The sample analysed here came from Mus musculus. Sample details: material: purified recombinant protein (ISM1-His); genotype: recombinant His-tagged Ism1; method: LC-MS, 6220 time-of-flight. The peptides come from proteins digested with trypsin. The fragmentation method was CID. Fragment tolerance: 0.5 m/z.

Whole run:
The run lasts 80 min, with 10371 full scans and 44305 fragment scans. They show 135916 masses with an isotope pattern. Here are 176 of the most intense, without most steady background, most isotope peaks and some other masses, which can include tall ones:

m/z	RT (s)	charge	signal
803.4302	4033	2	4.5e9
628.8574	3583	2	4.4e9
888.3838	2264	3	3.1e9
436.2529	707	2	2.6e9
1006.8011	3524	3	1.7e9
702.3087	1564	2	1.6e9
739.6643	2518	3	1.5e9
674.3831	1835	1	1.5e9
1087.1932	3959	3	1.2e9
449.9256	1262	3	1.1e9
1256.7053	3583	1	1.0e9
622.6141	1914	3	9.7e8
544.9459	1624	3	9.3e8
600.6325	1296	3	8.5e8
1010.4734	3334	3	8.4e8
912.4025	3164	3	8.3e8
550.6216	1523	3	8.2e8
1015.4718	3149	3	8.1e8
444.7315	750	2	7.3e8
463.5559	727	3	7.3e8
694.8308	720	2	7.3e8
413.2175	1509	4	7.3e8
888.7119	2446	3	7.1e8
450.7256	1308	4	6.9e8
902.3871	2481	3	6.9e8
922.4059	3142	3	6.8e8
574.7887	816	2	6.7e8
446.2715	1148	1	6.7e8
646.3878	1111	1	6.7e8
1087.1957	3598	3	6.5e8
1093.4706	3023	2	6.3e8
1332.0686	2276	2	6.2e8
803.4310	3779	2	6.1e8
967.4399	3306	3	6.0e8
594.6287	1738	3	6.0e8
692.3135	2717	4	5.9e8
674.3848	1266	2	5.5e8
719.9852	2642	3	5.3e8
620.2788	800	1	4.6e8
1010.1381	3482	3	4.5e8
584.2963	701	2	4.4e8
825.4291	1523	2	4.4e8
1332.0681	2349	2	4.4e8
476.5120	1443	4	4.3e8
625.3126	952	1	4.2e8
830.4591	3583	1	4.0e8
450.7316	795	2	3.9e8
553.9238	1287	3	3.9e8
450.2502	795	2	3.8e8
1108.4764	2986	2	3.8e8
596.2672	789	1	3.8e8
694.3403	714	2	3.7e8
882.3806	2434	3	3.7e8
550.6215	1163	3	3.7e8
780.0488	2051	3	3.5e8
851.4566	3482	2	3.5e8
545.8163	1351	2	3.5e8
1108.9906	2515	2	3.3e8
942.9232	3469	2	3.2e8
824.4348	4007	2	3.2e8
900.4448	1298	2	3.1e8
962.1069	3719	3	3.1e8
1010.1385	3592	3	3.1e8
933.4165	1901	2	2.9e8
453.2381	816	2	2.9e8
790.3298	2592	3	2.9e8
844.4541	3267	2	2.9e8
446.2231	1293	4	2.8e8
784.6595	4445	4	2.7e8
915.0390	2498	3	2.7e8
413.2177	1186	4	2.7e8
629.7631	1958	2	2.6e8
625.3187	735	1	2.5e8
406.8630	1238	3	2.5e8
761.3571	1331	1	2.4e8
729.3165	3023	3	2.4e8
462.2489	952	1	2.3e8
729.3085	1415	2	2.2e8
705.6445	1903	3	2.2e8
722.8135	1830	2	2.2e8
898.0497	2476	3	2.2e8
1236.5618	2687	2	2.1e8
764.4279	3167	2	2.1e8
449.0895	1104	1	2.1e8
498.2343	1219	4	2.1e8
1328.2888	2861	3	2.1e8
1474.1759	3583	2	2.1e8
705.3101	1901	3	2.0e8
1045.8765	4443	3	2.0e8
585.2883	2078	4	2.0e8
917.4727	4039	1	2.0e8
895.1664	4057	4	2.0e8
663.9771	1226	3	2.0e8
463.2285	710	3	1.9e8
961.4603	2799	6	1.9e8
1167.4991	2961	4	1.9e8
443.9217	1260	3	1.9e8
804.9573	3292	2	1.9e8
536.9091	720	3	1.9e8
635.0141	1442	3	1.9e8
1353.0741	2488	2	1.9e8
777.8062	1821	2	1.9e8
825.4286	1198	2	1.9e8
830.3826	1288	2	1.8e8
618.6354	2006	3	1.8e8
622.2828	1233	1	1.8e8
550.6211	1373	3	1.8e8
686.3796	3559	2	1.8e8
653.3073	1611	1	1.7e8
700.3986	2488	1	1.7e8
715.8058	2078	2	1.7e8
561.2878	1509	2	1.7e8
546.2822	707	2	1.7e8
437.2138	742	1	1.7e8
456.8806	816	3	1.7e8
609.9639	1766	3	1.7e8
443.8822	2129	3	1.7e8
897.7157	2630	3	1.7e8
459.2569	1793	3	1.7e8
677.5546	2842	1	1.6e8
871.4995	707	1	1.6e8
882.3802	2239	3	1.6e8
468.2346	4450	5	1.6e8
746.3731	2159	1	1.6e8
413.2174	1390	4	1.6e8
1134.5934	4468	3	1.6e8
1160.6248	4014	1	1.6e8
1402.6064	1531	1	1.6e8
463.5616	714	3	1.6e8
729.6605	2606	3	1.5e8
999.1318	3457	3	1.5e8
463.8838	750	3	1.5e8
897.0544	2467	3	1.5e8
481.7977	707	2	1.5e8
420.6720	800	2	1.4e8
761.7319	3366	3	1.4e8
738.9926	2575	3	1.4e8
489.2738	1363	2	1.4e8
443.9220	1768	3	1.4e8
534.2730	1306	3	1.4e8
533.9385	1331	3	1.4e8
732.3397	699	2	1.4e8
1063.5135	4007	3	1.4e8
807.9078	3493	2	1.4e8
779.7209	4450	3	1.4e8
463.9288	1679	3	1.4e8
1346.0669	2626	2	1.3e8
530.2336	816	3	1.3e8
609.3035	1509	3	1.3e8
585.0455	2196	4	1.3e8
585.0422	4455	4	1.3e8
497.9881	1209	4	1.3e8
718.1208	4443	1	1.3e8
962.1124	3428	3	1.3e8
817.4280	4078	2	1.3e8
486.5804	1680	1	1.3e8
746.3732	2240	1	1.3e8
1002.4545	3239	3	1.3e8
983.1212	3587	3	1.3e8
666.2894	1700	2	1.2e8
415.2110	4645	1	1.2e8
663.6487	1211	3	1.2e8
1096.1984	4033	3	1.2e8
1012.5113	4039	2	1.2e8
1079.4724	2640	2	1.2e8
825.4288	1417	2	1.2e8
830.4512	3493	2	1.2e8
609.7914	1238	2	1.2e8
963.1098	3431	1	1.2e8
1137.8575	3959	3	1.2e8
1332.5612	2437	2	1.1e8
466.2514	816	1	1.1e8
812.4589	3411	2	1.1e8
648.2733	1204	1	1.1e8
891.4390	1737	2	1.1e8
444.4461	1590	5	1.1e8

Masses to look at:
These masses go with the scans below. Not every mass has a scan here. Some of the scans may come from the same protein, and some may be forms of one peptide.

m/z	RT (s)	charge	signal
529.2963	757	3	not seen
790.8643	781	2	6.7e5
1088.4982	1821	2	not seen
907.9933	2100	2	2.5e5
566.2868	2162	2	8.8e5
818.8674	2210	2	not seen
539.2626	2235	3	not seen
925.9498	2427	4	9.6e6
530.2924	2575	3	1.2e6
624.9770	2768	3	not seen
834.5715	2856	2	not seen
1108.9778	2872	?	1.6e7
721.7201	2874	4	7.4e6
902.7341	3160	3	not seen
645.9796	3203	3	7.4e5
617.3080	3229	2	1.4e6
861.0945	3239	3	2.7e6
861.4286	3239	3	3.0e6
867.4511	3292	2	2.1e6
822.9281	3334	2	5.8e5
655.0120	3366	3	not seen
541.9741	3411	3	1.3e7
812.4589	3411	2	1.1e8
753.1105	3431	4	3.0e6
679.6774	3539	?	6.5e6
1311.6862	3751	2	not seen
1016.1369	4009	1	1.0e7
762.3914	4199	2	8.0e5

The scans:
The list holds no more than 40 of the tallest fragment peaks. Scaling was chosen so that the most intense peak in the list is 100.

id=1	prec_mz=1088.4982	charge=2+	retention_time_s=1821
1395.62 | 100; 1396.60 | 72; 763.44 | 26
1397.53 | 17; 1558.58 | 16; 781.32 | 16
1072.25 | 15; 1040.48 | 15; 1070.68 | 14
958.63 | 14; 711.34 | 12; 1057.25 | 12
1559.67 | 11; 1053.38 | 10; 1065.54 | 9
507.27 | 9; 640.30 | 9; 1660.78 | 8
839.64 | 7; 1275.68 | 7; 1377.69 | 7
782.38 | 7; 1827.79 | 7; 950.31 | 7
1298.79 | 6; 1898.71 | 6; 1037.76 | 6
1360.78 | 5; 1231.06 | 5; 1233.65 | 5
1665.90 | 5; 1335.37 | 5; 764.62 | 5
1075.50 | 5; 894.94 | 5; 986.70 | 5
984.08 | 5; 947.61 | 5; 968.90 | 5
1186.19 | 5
Marked peaks: y4 640.30, y5 +A 711.34, y6 +Q 839.64, y11 1298.79, y12 +P 1395.62, y13 +Y 1558.58, y16²⁺ +QQT 958.63, b6 781.32, b16 1827.79, y7-H2O 950.31, y12-H2O 1377.69, y16-NH3 1898.71, b6-H2O 763.44, b8-H2O 947.61, b6-H2O iso1 764.62, b6 iso1 782.38, y12 iso1 1396.60, y13 iso1 1559.67
Sequence: FIQQTYPSGGEEQAQYC[+71.0371]R - 0.90

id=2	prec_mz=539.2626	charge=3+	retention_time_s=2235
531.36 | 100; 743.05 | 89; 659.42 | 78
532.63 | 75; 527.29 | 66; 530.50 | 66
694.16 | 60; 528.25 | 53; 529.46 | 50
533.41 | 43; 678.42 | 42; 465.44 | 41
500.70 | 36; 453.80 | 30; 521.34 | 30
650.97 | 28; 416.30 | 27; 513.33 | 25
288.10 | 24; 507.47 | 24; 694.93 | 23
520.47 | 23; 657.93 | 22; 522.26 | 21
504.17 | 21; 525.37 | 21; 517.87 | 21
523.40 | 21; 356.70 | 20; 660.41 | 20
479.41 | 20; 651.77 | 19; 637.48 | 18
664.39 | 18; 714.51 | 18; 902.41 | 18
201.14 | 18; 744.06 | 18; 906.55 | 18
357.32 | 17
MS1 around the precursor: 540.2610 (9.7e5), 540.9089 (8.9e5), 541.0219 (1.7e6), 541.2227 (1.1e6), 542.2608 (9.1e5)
Marked peaks: y4 531.36, y6 +GA 659.42, y12²⁺ 657.93, y13²⁺ +L 714.51, y14²⁺ +G 743.05, b9²⁺ 479.41, y3-H2O 416.30, y4-H2O 513.33, y6 iso1 660.41
Sequence: MGLGHEQGFGAPC[+71.0371]LK - 0.90

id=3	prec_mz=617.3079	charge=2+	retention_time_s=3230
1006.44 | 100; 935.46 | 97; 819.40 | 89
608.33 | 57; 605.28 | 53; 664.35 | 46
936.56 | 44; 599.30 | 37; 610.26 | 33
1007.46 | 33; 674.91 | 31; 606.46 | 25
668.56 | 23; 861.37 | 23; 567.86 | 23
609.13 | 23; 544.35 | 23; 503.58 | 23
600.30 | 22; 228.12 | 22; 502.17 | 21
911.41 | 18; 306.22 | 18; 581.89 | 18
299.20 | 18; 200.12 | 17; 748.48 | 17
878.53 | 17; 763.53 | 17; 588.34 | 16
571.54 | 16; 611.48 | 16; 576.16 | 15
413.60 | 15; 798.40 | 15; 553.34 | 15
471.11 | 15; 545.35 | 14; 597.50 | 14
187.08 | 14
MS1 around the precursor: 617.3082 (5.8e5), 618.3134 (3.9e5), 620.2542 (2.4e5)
Marked peaks: y2 +MR 306.22, y5 +C[+71.0371]AI 664.35, y6 +V 763.53, y7 +D 878.53, y8 +G 935.46, y9 +A 1006.44, b2 +NL 228.12, b3 +A 299.20, b5 +GD 471.11, y7-NH3 861.37, b6-NH3 553.34, b8-NH3 798.40, b9-NH3 911.41, a2 200.12, precursor-H2O²⁺ 608.33, y8 iso1 936.56, y9 iso1 1007.46
Sequence: NLAGDVC[+71.0371]AIMR - 0.90

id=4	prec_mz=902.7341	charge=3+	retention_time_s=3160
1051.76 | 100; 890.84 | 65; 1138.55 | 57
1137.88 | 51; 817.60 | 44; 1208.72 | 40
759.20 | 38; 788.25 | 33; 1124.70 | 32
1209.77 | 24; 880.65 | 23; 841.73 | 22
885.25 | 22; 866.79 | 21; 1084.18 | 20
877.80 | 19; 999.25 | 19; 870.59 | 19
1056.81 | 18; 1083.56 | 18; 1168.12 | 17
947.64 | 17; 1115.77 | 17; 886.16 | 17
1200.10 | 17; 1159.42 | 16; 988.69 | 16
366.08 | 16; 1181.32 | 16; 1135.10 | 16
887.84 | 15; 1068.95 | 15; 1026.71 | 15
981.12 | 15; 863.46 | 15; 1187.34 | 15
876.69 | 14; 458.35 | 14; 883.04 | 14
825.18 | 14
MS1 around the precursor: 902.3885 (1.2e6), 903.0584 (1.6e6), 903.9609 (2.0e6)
Marked peaks: none
Sequence: no reliable match

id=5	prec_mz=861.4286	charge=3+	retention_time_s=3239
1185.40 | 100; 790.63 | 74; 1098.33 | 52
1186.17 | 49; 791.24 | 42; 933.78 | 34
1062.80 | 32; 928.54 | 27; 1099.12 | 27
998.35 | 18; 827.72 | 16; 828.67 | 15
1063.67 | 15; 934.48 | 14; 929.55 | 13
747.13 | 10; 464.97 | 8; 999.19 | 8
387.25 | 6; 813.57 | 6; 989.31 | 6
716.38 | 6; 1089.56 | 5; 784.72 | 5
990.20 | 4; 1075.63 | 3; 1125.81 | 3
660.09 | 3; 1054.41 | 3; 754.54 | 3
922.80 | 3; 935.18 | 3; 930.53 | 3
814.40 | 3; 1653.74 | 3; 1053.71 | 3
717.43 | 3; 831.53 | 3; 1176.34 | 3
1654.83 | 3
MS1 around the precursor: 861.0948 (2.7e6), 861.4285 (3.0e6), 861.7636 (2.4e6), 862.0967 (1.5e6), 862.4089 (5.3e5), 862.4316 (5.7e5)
Marked peaks: y7 831.53, y8 +P 928.54, y8²⁺ 464.97, y9 +F 1075.63, y12²⁺ +C[+71.0371]KD 747.13, y15²⁺ +PYI 933.78, y16²⁺ +E 998.35, y17²⁺ +E 1062.80, y18²⁺ +A 1098.33, y19²⁺ +C[+71.0371] 1185.40, y19³⁺ 790.63, b3 +VIC[+71.0371] 387.25, b6 +AEE 716.38, b9 +PYI 1089.56, b13 1653.74, b13²⁺ 827.72, y17-H2O²⁺ 1053.71, b6 iso1 717.43, y8 iso1 929.55, b13 iso1 1654.83
Sequence: VIC[+71.0371]AEEPYIC[+71.0371]KDFPETNNILK isolated at M+1 - 0.90

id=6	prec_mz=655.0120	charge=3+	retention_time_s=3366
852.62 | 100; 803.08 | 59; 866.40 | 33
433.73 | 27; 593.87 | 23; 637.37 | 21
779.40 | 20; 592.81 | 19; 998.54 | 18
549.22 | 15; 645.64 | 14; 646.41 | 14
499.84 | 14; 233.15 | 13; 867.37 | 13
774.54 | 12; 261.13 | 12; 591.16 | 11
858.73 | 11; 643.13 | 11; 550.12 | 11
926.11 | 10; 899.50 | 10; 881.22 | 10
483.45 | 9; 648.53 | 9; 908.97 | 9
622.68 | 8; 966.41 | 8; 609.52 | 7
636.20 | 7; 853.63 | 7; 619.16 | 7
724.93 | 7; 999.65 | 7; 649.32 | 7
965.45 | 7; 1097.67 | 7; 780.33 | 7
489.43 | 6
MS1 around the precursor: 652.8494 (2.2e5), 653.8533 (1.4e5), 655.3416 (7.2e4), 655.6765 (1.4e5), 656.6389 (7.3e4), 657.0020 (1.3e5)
Marked peaks: y6 779.40, y7 +S 866.40, y7²⁺ 433.73, y8 +V 965.45, b9 899.50, b10 +V 998.54, b10²⁺ 499.84, b11 +V 1097.67, b11²⁺ 549.22, b12²⁺ +S 592.81, b17²⁺ 908.97, y2-NH3 261.13, y14-H2O²⁺ 774.54, y8²⁺ or a5 483.45, y6 iso1 780.33, y7 iso1 867.37, b10 iso1 999.65
Sequence: VLGQLTETGVVSPEQFMK - 0.60

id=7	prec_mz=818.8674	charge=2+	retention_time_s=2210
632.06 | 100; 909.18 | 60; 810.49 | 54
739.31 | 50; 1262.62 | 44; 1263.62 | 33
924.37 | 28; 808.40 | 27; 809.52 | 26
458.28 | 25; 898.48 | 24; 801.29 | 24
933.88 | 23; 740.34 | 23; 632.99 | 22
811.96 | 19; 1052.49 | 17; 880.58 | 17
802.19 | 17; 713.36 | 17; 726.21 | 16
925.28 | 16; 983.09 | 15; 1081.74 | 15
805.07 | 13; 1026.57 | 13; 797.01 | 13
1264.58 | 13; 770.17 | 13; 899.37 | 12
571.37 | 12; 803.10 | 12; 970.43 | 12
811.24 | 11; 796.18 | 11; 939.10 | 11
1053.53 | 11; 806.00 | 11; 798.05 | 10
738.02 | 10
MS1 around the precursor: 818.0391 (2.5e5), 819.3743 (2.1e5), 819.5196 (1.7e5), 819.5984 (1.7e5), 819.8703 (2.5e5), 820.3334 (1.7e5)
Marked peaks: y5 739.31, y7 +GQ 924.37, y8 +Q 1052.49, y10 +PI 1262.62, y10²⁺ 632.06, b7 713.36, b9 +GQ 898.48, y5 iso1 740.34, b9 iso1 899.37, y7 iso1 925.28, y8 iso1 1053.53, y10 iso1 1263.62
Sequence: DAGMPIQGQPC[+71.0371]FC[+71.0371]K - 0.90

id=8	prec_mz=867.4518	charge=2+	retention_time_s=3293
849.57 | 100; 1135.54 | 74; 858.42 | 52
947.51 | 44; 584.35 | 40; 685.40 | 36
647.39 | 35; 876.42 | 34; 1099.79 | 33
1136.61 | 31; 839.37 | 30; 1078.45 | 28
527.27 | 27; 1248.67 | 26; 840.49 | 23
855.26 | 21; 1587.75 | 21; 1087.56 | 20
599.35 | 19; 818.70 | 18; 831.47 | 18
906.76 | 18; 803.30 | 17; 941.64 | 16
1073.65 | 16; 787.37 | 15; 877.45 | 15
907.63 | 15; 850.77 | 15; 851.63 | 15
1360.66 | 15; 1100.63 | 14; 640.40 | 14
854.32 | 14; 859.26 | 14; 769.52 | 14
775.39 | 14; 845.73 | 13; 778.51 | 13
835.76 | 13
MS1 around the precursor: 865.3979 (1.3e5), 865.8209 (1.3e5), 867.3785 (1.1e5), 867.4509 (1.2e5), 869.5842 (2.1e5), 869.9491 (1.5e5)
Marked peaks: y5 647.39, y6 +Q 775.39, y7 +T 876.42, y8 +A 947.51, y9 +M 1078.45, y10 +G 1135.54, y11 +L 1248.67, b6 599.35, b8 +GM 787.37, b11 +ATQ 1087.56, b13 +C[+71.0371]V 1360.66, b15 +QV 1587.75, y7 iso1 877.45, y10 iso1 1136.61
Sequence: VGDTLLGMATQC[+71.0371]VQVK - 0.90

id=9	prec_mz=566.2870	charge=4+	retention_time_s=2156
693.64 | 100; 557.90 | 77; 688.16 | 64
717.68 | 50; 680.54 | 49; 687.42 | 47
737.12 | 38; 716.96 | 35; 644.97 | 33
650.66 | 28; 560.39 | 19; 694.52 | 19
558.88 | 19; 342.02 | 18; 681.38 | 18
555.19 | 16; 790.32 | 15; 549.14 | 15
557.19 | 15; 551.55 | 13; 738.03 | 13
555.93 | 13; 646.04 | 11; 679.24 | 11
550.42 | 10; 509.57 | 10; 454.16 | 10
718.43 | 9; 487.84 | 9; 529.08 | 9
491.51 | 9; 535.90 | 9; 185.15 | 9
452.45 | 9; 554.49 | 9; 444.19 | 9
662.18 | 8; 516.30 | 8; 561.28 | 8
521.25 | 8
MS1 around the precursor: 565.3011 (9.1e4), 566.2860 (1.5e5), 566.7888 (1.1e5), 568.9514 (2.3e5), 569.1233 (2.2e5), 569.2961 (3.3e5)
Marked peaks: y11²⁺ 644.97, y12²⁺ +A 680.54, y12³⁺ 454.16, y13²⁺ +L 737.12, y17³⁺ 650.66, y18³⁺ +E 693.64, b2 +IA 185.15, b6 662.18, b7 +Q 790.32, b5-H2O 557.19
Sequence: IAEC[+71.0371]SSQLAEEEEKAKNLAK - 0.90

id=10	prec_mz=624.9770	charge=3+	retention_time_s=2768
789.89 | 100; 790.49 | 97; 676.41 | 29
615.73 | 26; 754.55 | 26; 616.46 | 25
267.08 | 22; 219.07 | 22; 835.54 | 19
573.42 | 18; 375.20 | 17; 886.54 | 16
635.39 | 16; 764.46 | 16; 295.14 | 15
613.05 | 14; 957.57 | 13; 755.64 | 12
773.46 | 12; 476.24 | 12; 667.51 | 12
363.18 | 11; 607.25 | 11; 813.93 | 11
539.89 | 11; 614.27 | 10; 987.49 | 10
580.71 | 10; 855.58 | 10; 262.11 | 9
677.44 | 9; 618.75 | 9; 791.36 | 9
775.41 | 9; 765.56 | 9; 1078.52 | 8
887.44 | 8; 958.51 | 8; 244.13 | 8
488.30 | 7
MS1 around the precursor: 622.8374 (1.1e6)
Marked peaks: y2 +PK 244.13, y10²⁺ 580.71, y11²⁺ +C[+71.0371] 667.51, y12²⁺ +C[+71.0371] 754.55, y13²⁺ +A 789.89, b2 +YM 295.14, a2 267.08
Sequence: YMAC[+71.0371]C[+71.0371]LLYRGDVVPK - 0.90

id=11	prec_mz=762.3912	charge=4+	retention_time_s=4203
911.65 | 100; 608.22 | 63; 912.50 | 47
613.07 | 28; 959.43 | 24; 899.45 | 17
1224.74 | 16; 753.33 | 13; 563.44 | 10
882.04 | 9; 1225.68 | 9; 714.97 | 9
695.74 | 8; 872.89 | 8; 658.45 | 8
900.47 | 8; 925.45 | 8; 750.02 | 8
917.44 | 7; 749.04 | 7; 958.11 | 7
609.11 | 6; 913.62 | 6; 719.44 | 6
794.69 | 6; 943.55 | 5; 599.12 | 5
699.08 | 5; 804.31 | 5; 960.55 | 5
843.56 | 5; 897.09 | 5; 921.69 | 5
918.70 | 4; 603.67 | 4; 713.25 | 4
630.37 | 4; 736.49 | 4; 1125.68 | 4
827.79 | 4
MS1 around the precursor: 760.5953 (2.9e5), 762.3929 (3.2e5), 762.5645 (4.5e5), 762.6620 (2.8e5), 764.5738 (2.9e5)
Marked peaks: y15²⁺ 911.65, y15³⁺ 608.22, y25³⁺ 959.43, b11²⁺ 563.44, b12 +V 1224.74, b12²⁺ 613.07, b24³⁺ 882.04, b12 iso1 1225.68
Sequence: AVGPEITKTDLVPAFQNLMKDC[+71.0371]EAEVR isolated at M+1 - 0.90

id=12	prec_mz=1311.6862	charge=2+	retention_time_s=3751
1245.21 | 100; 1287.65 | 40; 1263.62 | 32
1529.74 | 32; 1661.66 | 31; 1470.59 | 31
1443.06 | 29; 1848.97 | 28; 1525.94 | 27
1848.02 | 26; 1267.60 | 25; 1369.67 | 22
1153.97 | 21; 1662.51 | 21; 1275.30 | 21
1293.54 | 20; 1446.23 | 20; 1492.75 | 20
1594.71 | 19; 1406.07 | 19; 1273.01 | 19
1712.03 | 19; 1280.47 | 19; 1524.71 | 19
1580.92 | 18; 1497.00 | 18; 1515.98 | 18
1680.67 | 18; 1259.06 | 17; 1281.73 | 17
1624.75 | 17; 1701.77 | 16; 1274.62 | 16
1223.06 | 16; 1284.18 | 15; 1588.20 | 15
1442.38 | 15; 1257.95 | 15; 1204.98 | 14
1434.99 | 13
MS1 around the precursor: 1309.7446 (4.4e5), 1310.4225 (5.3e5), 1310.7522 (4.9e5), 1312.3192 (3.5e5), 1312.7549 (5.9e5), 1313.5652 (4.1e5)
Marked peaks: y15 1524.71, y18 +PLI 1848.02, y18 iso1 1848.97
Sequence: MC[+71.0371]LAADVPLIESGTAGYLGQVTTIK - 0.60

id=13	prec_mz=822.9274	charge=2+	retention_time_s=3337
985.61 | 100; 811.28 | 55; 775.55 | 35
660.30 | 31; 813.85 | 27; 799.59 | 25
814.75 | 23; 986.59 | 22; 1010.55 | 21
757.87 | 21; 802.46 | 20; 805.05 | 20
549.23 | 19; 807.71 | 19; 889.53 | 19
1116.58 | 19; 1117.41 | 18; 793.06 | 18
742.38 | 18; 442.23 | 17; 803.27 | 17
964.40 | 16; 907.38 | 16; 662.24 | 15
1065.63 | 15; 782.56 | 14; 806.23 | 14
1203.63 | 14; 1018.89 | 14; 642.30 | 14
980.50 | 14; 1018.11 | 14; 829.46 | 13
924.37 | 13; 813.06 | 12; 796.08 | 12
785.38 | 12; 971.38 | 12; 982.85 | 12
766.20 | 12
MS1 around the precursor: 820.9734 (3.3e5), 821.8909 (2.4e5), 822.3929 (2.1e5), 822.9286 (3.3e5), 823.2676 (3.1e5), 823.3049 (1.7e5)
Marked peaks: y4 549.23, y5 +L 662.24, y6 +L 775.55, y8 +PL 985.61, y9 +M 1116.58, y10 +S 1203.63, b5 442.23, b7 +SM 660.30, b7-H2O 642.30, precursor-H2O²⁺ 813.85, y8 iso1 986.59
Sequence: VAAAESMPLLLEC[+71.0371]AR - 0.90

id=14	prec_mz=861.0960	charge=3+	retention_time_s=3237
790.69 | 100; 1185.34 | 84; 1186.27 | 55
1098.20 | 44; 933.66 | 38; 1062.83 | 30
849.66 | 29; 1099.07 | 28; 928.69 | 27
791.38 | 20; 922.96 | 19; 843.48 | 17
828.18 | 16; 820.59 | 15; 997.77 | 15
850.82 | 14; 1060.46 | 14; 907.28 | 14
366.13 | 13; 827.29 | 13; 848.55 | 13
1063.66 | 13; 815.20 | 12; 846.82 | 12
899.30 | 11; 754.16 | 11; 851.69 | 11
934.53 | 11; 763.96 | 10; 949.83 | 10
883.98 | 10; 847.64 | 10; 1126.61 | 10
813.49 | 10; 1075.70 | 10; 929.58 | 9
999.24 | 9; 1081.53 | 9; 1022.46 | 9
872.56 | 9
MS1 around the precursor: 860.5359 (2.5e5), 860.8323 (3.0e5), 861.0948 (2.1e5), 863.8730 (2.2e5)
Marked peaks: y8 928.69, y9 +F 1075.70, y15²⁺ 933.66, y17²⁺ +EE 1062.83, y18²⁺ +A 1098.20, y19²⁺ +C[+71.0371] 1185.34, y19³⁺ 790.69, b12²⁺ 754.16, b13²⁺ +F 827.29, b7 or y7-H2O 813.49, y8 iso1 929.58
Sequence: VIC[+71.0371]AEEPYIC[+71.0371]KDFPETNNILK - 0.90

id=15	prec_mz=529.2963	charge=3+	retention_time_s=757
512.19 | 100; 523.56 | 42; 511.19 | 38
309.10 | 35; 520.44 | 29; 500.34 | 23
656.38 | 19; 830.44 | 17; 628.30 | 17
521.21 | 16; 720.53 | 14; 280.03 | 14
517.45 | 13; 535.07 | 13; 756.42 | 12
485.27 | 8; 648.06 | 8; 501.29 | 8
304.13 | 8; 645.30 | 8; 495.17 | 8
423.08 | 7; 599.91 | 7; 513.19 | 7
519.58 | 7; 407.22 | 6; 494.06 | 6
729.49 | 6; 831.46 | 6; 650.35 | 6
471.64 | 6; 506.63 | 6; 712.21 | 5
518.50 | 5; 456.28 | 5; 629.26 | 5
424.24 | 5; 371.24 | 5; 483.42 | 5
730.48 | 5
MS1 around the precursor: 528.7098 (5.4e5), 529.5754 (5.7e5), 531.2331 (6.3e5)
Marked peaks: y7 830.44, b4 500.34, b5 +Q 628.30, b6 +K 756.42, b11²⁺ 656.38, b12²⁺ +Q 720.53, precursor-H2O³⁺ 523.56, b4 iso1 501.29, b5 iso1 629.26, y7 iso1 831.46
Sequence: RLTEQKGEQQIQK - 0.90

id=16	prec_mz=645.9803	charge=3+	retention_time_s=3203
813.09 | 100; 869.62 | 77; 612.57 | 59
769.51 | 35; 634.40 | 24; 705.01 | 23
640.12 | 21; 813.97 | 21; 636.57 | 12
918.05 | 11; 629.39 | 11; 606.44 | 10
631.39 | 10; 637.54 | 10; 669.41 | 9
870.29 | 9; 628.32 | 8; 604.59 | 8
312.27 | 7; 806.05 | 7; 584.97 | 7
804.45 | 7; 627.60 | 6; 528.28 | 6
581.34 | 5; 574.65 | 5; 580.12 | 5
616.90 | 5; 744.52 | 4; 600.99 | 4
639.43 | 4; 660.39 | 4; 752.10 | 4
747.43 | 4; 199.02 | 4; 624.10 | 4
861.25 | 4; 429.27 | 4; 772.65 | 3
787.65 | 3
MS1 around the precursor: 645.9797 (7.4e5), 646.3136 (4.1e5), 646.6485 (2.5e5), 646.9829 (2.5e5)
Marked peaks: y10²⁺ 669.41, y11²⁺ +A 705.01, y12²⁺ +E 769.51, y13²⁺ +S 813.09, y14²⁺ +L 869.62, y15²⁺ +P 918.05, y15³⁺ 612.57, b2 +TP 199.02, b3 +L 312.27, b5 +SE 528.28, y15-H2O³⁺ 606.44, b6-H2O 581.34, b8-H2O²⁺ 429.27, precursor-H2O³⁺ 640.12
Sequence: TPLSEAEFEEIMNRNR - 0.90

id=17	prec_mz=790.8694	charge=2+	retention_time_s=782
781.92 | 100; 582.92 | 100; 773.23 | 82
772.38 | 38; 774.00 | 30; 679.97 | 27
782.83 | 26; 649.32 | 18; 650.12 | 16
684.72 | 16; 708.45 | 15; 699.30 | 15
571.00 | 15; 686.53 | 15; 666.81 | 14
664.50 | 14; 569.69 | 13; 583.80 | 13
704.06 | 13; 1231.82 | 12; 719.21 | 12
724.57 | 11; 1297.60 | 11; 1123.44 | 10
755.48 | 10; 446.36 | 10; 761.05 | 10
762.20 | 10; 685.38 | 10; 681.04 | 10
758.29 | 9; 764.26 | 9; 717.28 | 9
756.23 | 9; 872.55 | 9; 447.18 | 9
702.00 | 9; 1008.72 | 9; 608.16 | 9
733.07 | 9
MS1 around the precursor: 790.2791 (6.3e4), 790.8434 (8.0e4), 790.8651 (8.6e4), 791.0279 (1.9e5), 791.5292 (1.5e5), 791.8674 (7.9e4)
Marked peaks: y6 608.16, y10 1008.72, y11 +D 1123.44, y12 +C[+71.0371] 1297.60, y12²⁺ 649.32, b7 758.29, b8 +N 872.55, b12 1231.82, precursor-H2O²⁺ 781.92
Sequence: IVAC[+71.0371]DGKNTGSNTTE - 0.90

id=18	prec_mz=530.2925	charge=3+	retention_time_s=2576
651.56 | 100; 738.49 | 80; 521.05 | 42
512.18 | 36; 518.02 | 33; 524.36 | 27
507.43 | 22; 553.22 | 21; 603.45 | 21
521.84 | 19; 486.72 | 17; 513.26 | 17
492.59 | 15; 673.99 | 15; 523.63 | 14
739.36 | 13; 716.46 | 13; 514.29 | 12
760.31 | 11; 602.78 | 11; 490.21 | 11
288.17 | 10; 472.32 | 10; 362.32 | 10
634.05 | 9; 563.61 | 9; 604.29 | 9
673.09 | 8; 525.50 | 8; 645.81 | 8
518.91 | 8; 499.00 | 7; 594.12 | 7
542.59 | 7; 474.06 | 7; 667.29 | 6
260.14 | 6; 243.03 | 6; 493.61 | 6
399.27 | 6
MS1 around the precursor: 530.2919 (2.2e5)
Marked peaks: y3 +NTK 362.32, y4 +K 490.21, y5 +I 603.45, y6 +L 716.46, y10²⁺ 594.12, y11²⁺ +D 651.56, y12²⁺ +C[+71.0371] 738.49, b2 +IC[+71.0371] 288.17, b4 +DD 518.02, b6 +EL 760.31, a2 260.14, y4-H2O or y8²⁺ 472.32, precursor-H2O³⁺ 524.36, b4 iso1 518.91, y5 iso1 604.29
Sequence: IC[+71.0371]DDELILIKNTK - 0.90

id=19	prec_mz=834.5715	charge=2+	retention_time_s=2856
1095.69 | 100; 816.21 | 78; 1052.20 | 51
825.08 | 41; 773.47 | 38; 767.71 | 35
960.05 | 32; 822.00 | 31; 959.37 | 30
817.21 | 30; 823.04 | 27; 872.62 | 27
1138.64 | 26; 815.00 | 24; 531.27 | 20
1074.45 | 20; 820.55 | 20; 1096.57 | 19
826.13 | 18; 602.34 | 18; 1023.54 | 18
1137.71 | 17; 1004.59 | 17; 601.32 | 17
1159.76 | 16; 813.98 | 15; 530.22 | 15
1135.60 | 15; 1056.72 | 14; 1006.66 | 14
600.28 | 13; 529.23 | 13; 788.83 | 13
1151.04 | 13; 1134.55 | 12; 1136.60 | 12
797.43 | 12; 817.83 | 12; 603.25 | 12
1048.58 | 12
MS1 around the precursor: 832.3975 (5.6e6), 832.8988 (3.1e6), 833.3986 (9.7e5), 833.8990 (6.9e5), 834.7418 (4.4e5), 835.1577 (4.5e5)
Marked peaks: none
Sequence: unassigned

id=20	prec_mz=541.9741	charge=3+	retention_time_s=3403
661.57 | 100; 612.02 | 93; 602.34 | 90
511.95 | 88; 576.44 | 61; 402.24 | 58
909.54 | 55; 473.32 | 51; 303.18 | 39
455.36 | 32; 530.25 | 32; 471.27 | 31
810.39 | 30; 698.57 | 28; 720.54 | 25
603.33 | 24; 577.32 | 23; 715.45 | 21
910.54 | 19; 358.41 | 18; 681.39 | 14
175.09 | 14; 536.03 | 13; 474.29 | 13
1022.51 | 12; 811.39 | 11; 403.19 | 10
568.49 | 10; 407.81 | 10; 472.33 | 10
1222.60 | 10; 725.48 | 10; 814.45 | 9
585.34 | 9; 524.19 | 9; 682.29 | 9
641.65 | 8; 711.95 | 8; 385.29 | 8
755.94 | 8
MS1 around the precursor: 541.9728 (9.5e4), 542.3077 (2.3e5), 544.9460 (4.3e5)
Marked peaks: y1 +R 175.09, y2 +Q 303.18, y3 +V 402.24, y4 +A 473.32, y5 +E 602.34, y6 +L 715.45, y6²⁺ 358.41, y7 +V 814.45, y7²⁺ 407.81, y11²⁺ 641.65, y13²⁺ +GT 720.54, y14²⁺ +A 755.94, b5 471.27, b7 +PL 681.39, b8 +E 810.39, b9 +V 909.54, b9²⁺ 455.36, b10 +L 1022.51, b10²⁺ 511.95, b11²⁺ +E 576.44, b12 +A 1222.60, b12²⁺ 612.02, b13²⁺ +V 661.57, b14²⁺ +Q 725.48, y3-NH3 385.29, y5-NH3 585.34, y10-H2O²⁺ or b6 568.49, precursor-H2O³⁺ 536.03, y3 iso1 403.19, y4 iso1 474.29, y5 iso1 603.33, b8 iso1 811.39, b9 iso1 910.54
Sequence: LAGTQPLEVLEAVQR - 0.99

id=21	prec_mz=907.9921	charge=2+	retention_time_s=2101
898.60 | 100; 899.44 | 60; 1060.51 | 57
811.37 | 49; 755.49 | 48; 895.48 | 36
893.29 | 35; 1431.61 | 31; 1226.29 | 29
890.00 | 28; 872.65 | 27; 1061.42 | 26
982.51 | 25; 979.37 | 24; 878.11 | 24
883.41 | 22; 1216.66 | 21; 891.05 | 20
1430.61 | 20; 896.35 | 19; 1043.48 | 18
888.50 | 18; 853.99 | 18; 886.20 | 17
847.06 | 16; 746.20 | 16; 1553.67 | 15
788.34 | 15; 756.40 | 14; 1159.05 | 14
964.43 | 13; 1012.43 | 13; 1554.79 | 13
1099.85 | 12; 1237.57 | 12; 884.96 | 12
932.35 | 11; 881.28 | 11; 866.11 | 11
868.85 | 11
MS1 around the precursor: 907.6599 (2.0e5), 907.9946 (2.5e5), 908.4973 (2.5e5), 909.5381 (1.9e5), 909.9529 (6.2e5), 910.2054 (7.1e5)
Marked peaks: y8 932.35, y9 +Q 1060.51, b6 755.49, b7 +Q 883.41, b13 1553.67, y9-NH3 1043.48, precursor-H2O²⁺ 898.60, b6 iso1 756.40, y9 iso1 1061.42, b13 iso1 1554.79
Sequence: LKERLDQPMTEIVSR - 0.60

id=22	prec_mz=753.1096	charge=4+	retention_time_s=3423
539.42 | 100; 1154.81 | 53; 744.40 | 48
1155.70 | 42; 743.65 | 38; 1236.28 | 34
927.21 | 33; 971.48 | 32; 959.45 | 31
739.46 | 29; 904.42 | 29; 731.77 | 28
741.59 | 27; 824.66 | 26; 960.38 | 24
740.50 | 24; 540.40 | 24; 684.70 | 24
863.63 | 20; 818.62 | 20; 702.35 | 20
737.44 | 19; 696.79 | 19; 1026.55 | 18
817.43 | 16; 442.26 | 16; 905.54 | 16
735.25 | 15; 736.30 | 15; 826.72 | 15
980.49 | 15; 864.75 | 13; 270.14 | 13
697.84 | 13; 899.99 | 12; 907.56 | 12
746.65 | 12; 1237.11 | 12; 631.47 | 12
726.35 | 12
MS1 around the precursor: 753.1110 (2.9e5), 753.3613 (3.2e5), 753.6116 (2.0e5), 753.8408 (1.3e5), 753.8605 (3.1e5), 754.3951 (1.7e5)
Marked peaks: y4 442.26, y5 +P 539.42, y5²⁺ 270.14, y6 +Y 702.35, y7 +D 817.43, y8 +S 904.42, y18³⁺ 684.70, b10 959.45, b15²⁺ 735.25, b22²⁺ 1154.81, b23²⁺ +Y 1236.28, b15-H2O²⁺ 726.35, y5 iso1 540.40, y8 iso1 905.54, b10 iso1 960.38
Sequence: SGDAAIVDMVPGKPMC[+71.0371]VESFSDYPPLGR - 0.90

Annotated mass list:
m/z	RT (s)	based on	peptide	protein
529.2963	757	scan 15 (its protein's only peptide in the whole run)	RLTEQKGEQQIQK	Supt16h (rests on one peptide)
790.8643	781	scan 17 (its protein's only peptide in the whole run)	IVAC[+71.0371]DGKNTGSNTTE	Gtf2a2 (rests on one peptide)
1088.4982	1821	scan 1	FIQQTYPSGGEEQAQYC[+71.0371]R	Pdcd6ip
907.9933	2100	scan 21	LKERLDQPMTEIVSR (uncertain)	Uba1, if the peptide is right
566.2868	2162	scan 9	IAEC[+71.0371]SSQLAEEEEKAKNLAK	Myh10
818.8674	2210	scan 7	DAGMPIQGQPC[+71.0371]FC[+71.0371]K	Ago1 (or a close relative)
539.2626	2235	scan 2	MGLGHEQGFGAPC[+71.0371]LK	Tes
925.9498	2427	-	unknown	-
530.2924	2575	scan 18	IC[+71.0371]DDELILIKNTK	Tcp1
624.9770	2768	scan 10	YMAC[+71.0371]C[+71.0371]LLYRGDVVPK	Tuba1b (or a close relative)
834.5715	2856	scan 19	unknown	-
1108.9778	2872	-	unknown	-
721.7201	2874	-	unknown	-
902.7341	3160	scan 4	unknown	-
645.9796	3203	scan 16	TPLSEAEFEEIMNRNR	Cpsf6
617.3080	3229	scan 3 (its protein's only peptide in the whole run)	NLAGDVC[+71.0371]AIMR	Smarcc2 (rests on one peptide)
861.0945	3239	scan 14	VIC[+71.0371]AEEPYIC[+71.0371]KDFPETNNILK	Gmps
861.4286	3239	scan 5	VIC[+71.0371]AEEPYIC[+71.0371]KDFPETNNILK isolated at M+1	Gmps
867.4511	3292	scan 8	VGDTLLGMATQC[+71.0371]VQVK	Ago1 (or a close relative)
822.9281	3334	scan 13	VAAAESMPLLLEC[+71.0371]AR	Ipo5
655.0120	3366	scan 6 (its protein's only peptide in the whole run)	VLGQLTETGVVSPEQFMK (uncertain)	Gnpnat1, if the peptide is right (rests on one peptide)
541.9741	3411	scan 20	LAGTQPLEVLEAVQR	Uba1
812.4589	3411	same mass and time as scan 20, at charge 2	LAGTQPLEVLEAVQR	Uba1
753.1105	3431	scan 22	SGDAAIVDMVPGKPMC[+71.0371]VESFSDYPPLGR	Eef1a1
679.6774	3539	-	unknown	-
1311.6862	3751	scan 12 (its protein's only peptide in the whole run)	MC[+71.0371]LAADVPLIESGTAGYLGQVTTIK (uncertain)	Uba2, if the peptide is right (rests on one peptide)
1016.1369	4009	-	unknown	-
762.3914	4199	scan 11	AVGPEITKTDLVPAFQNLMKDC[+71.0371]EAEVR isolated at M+1	Ppp2r1a

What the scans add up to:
- Scans 7 and 8: 2 peptides of Protein argonaute-1 (Ago1, Q8CJG1). These scans cover residues 478-491 and 533-548 of its 857 residues. Each could also come from a close relative.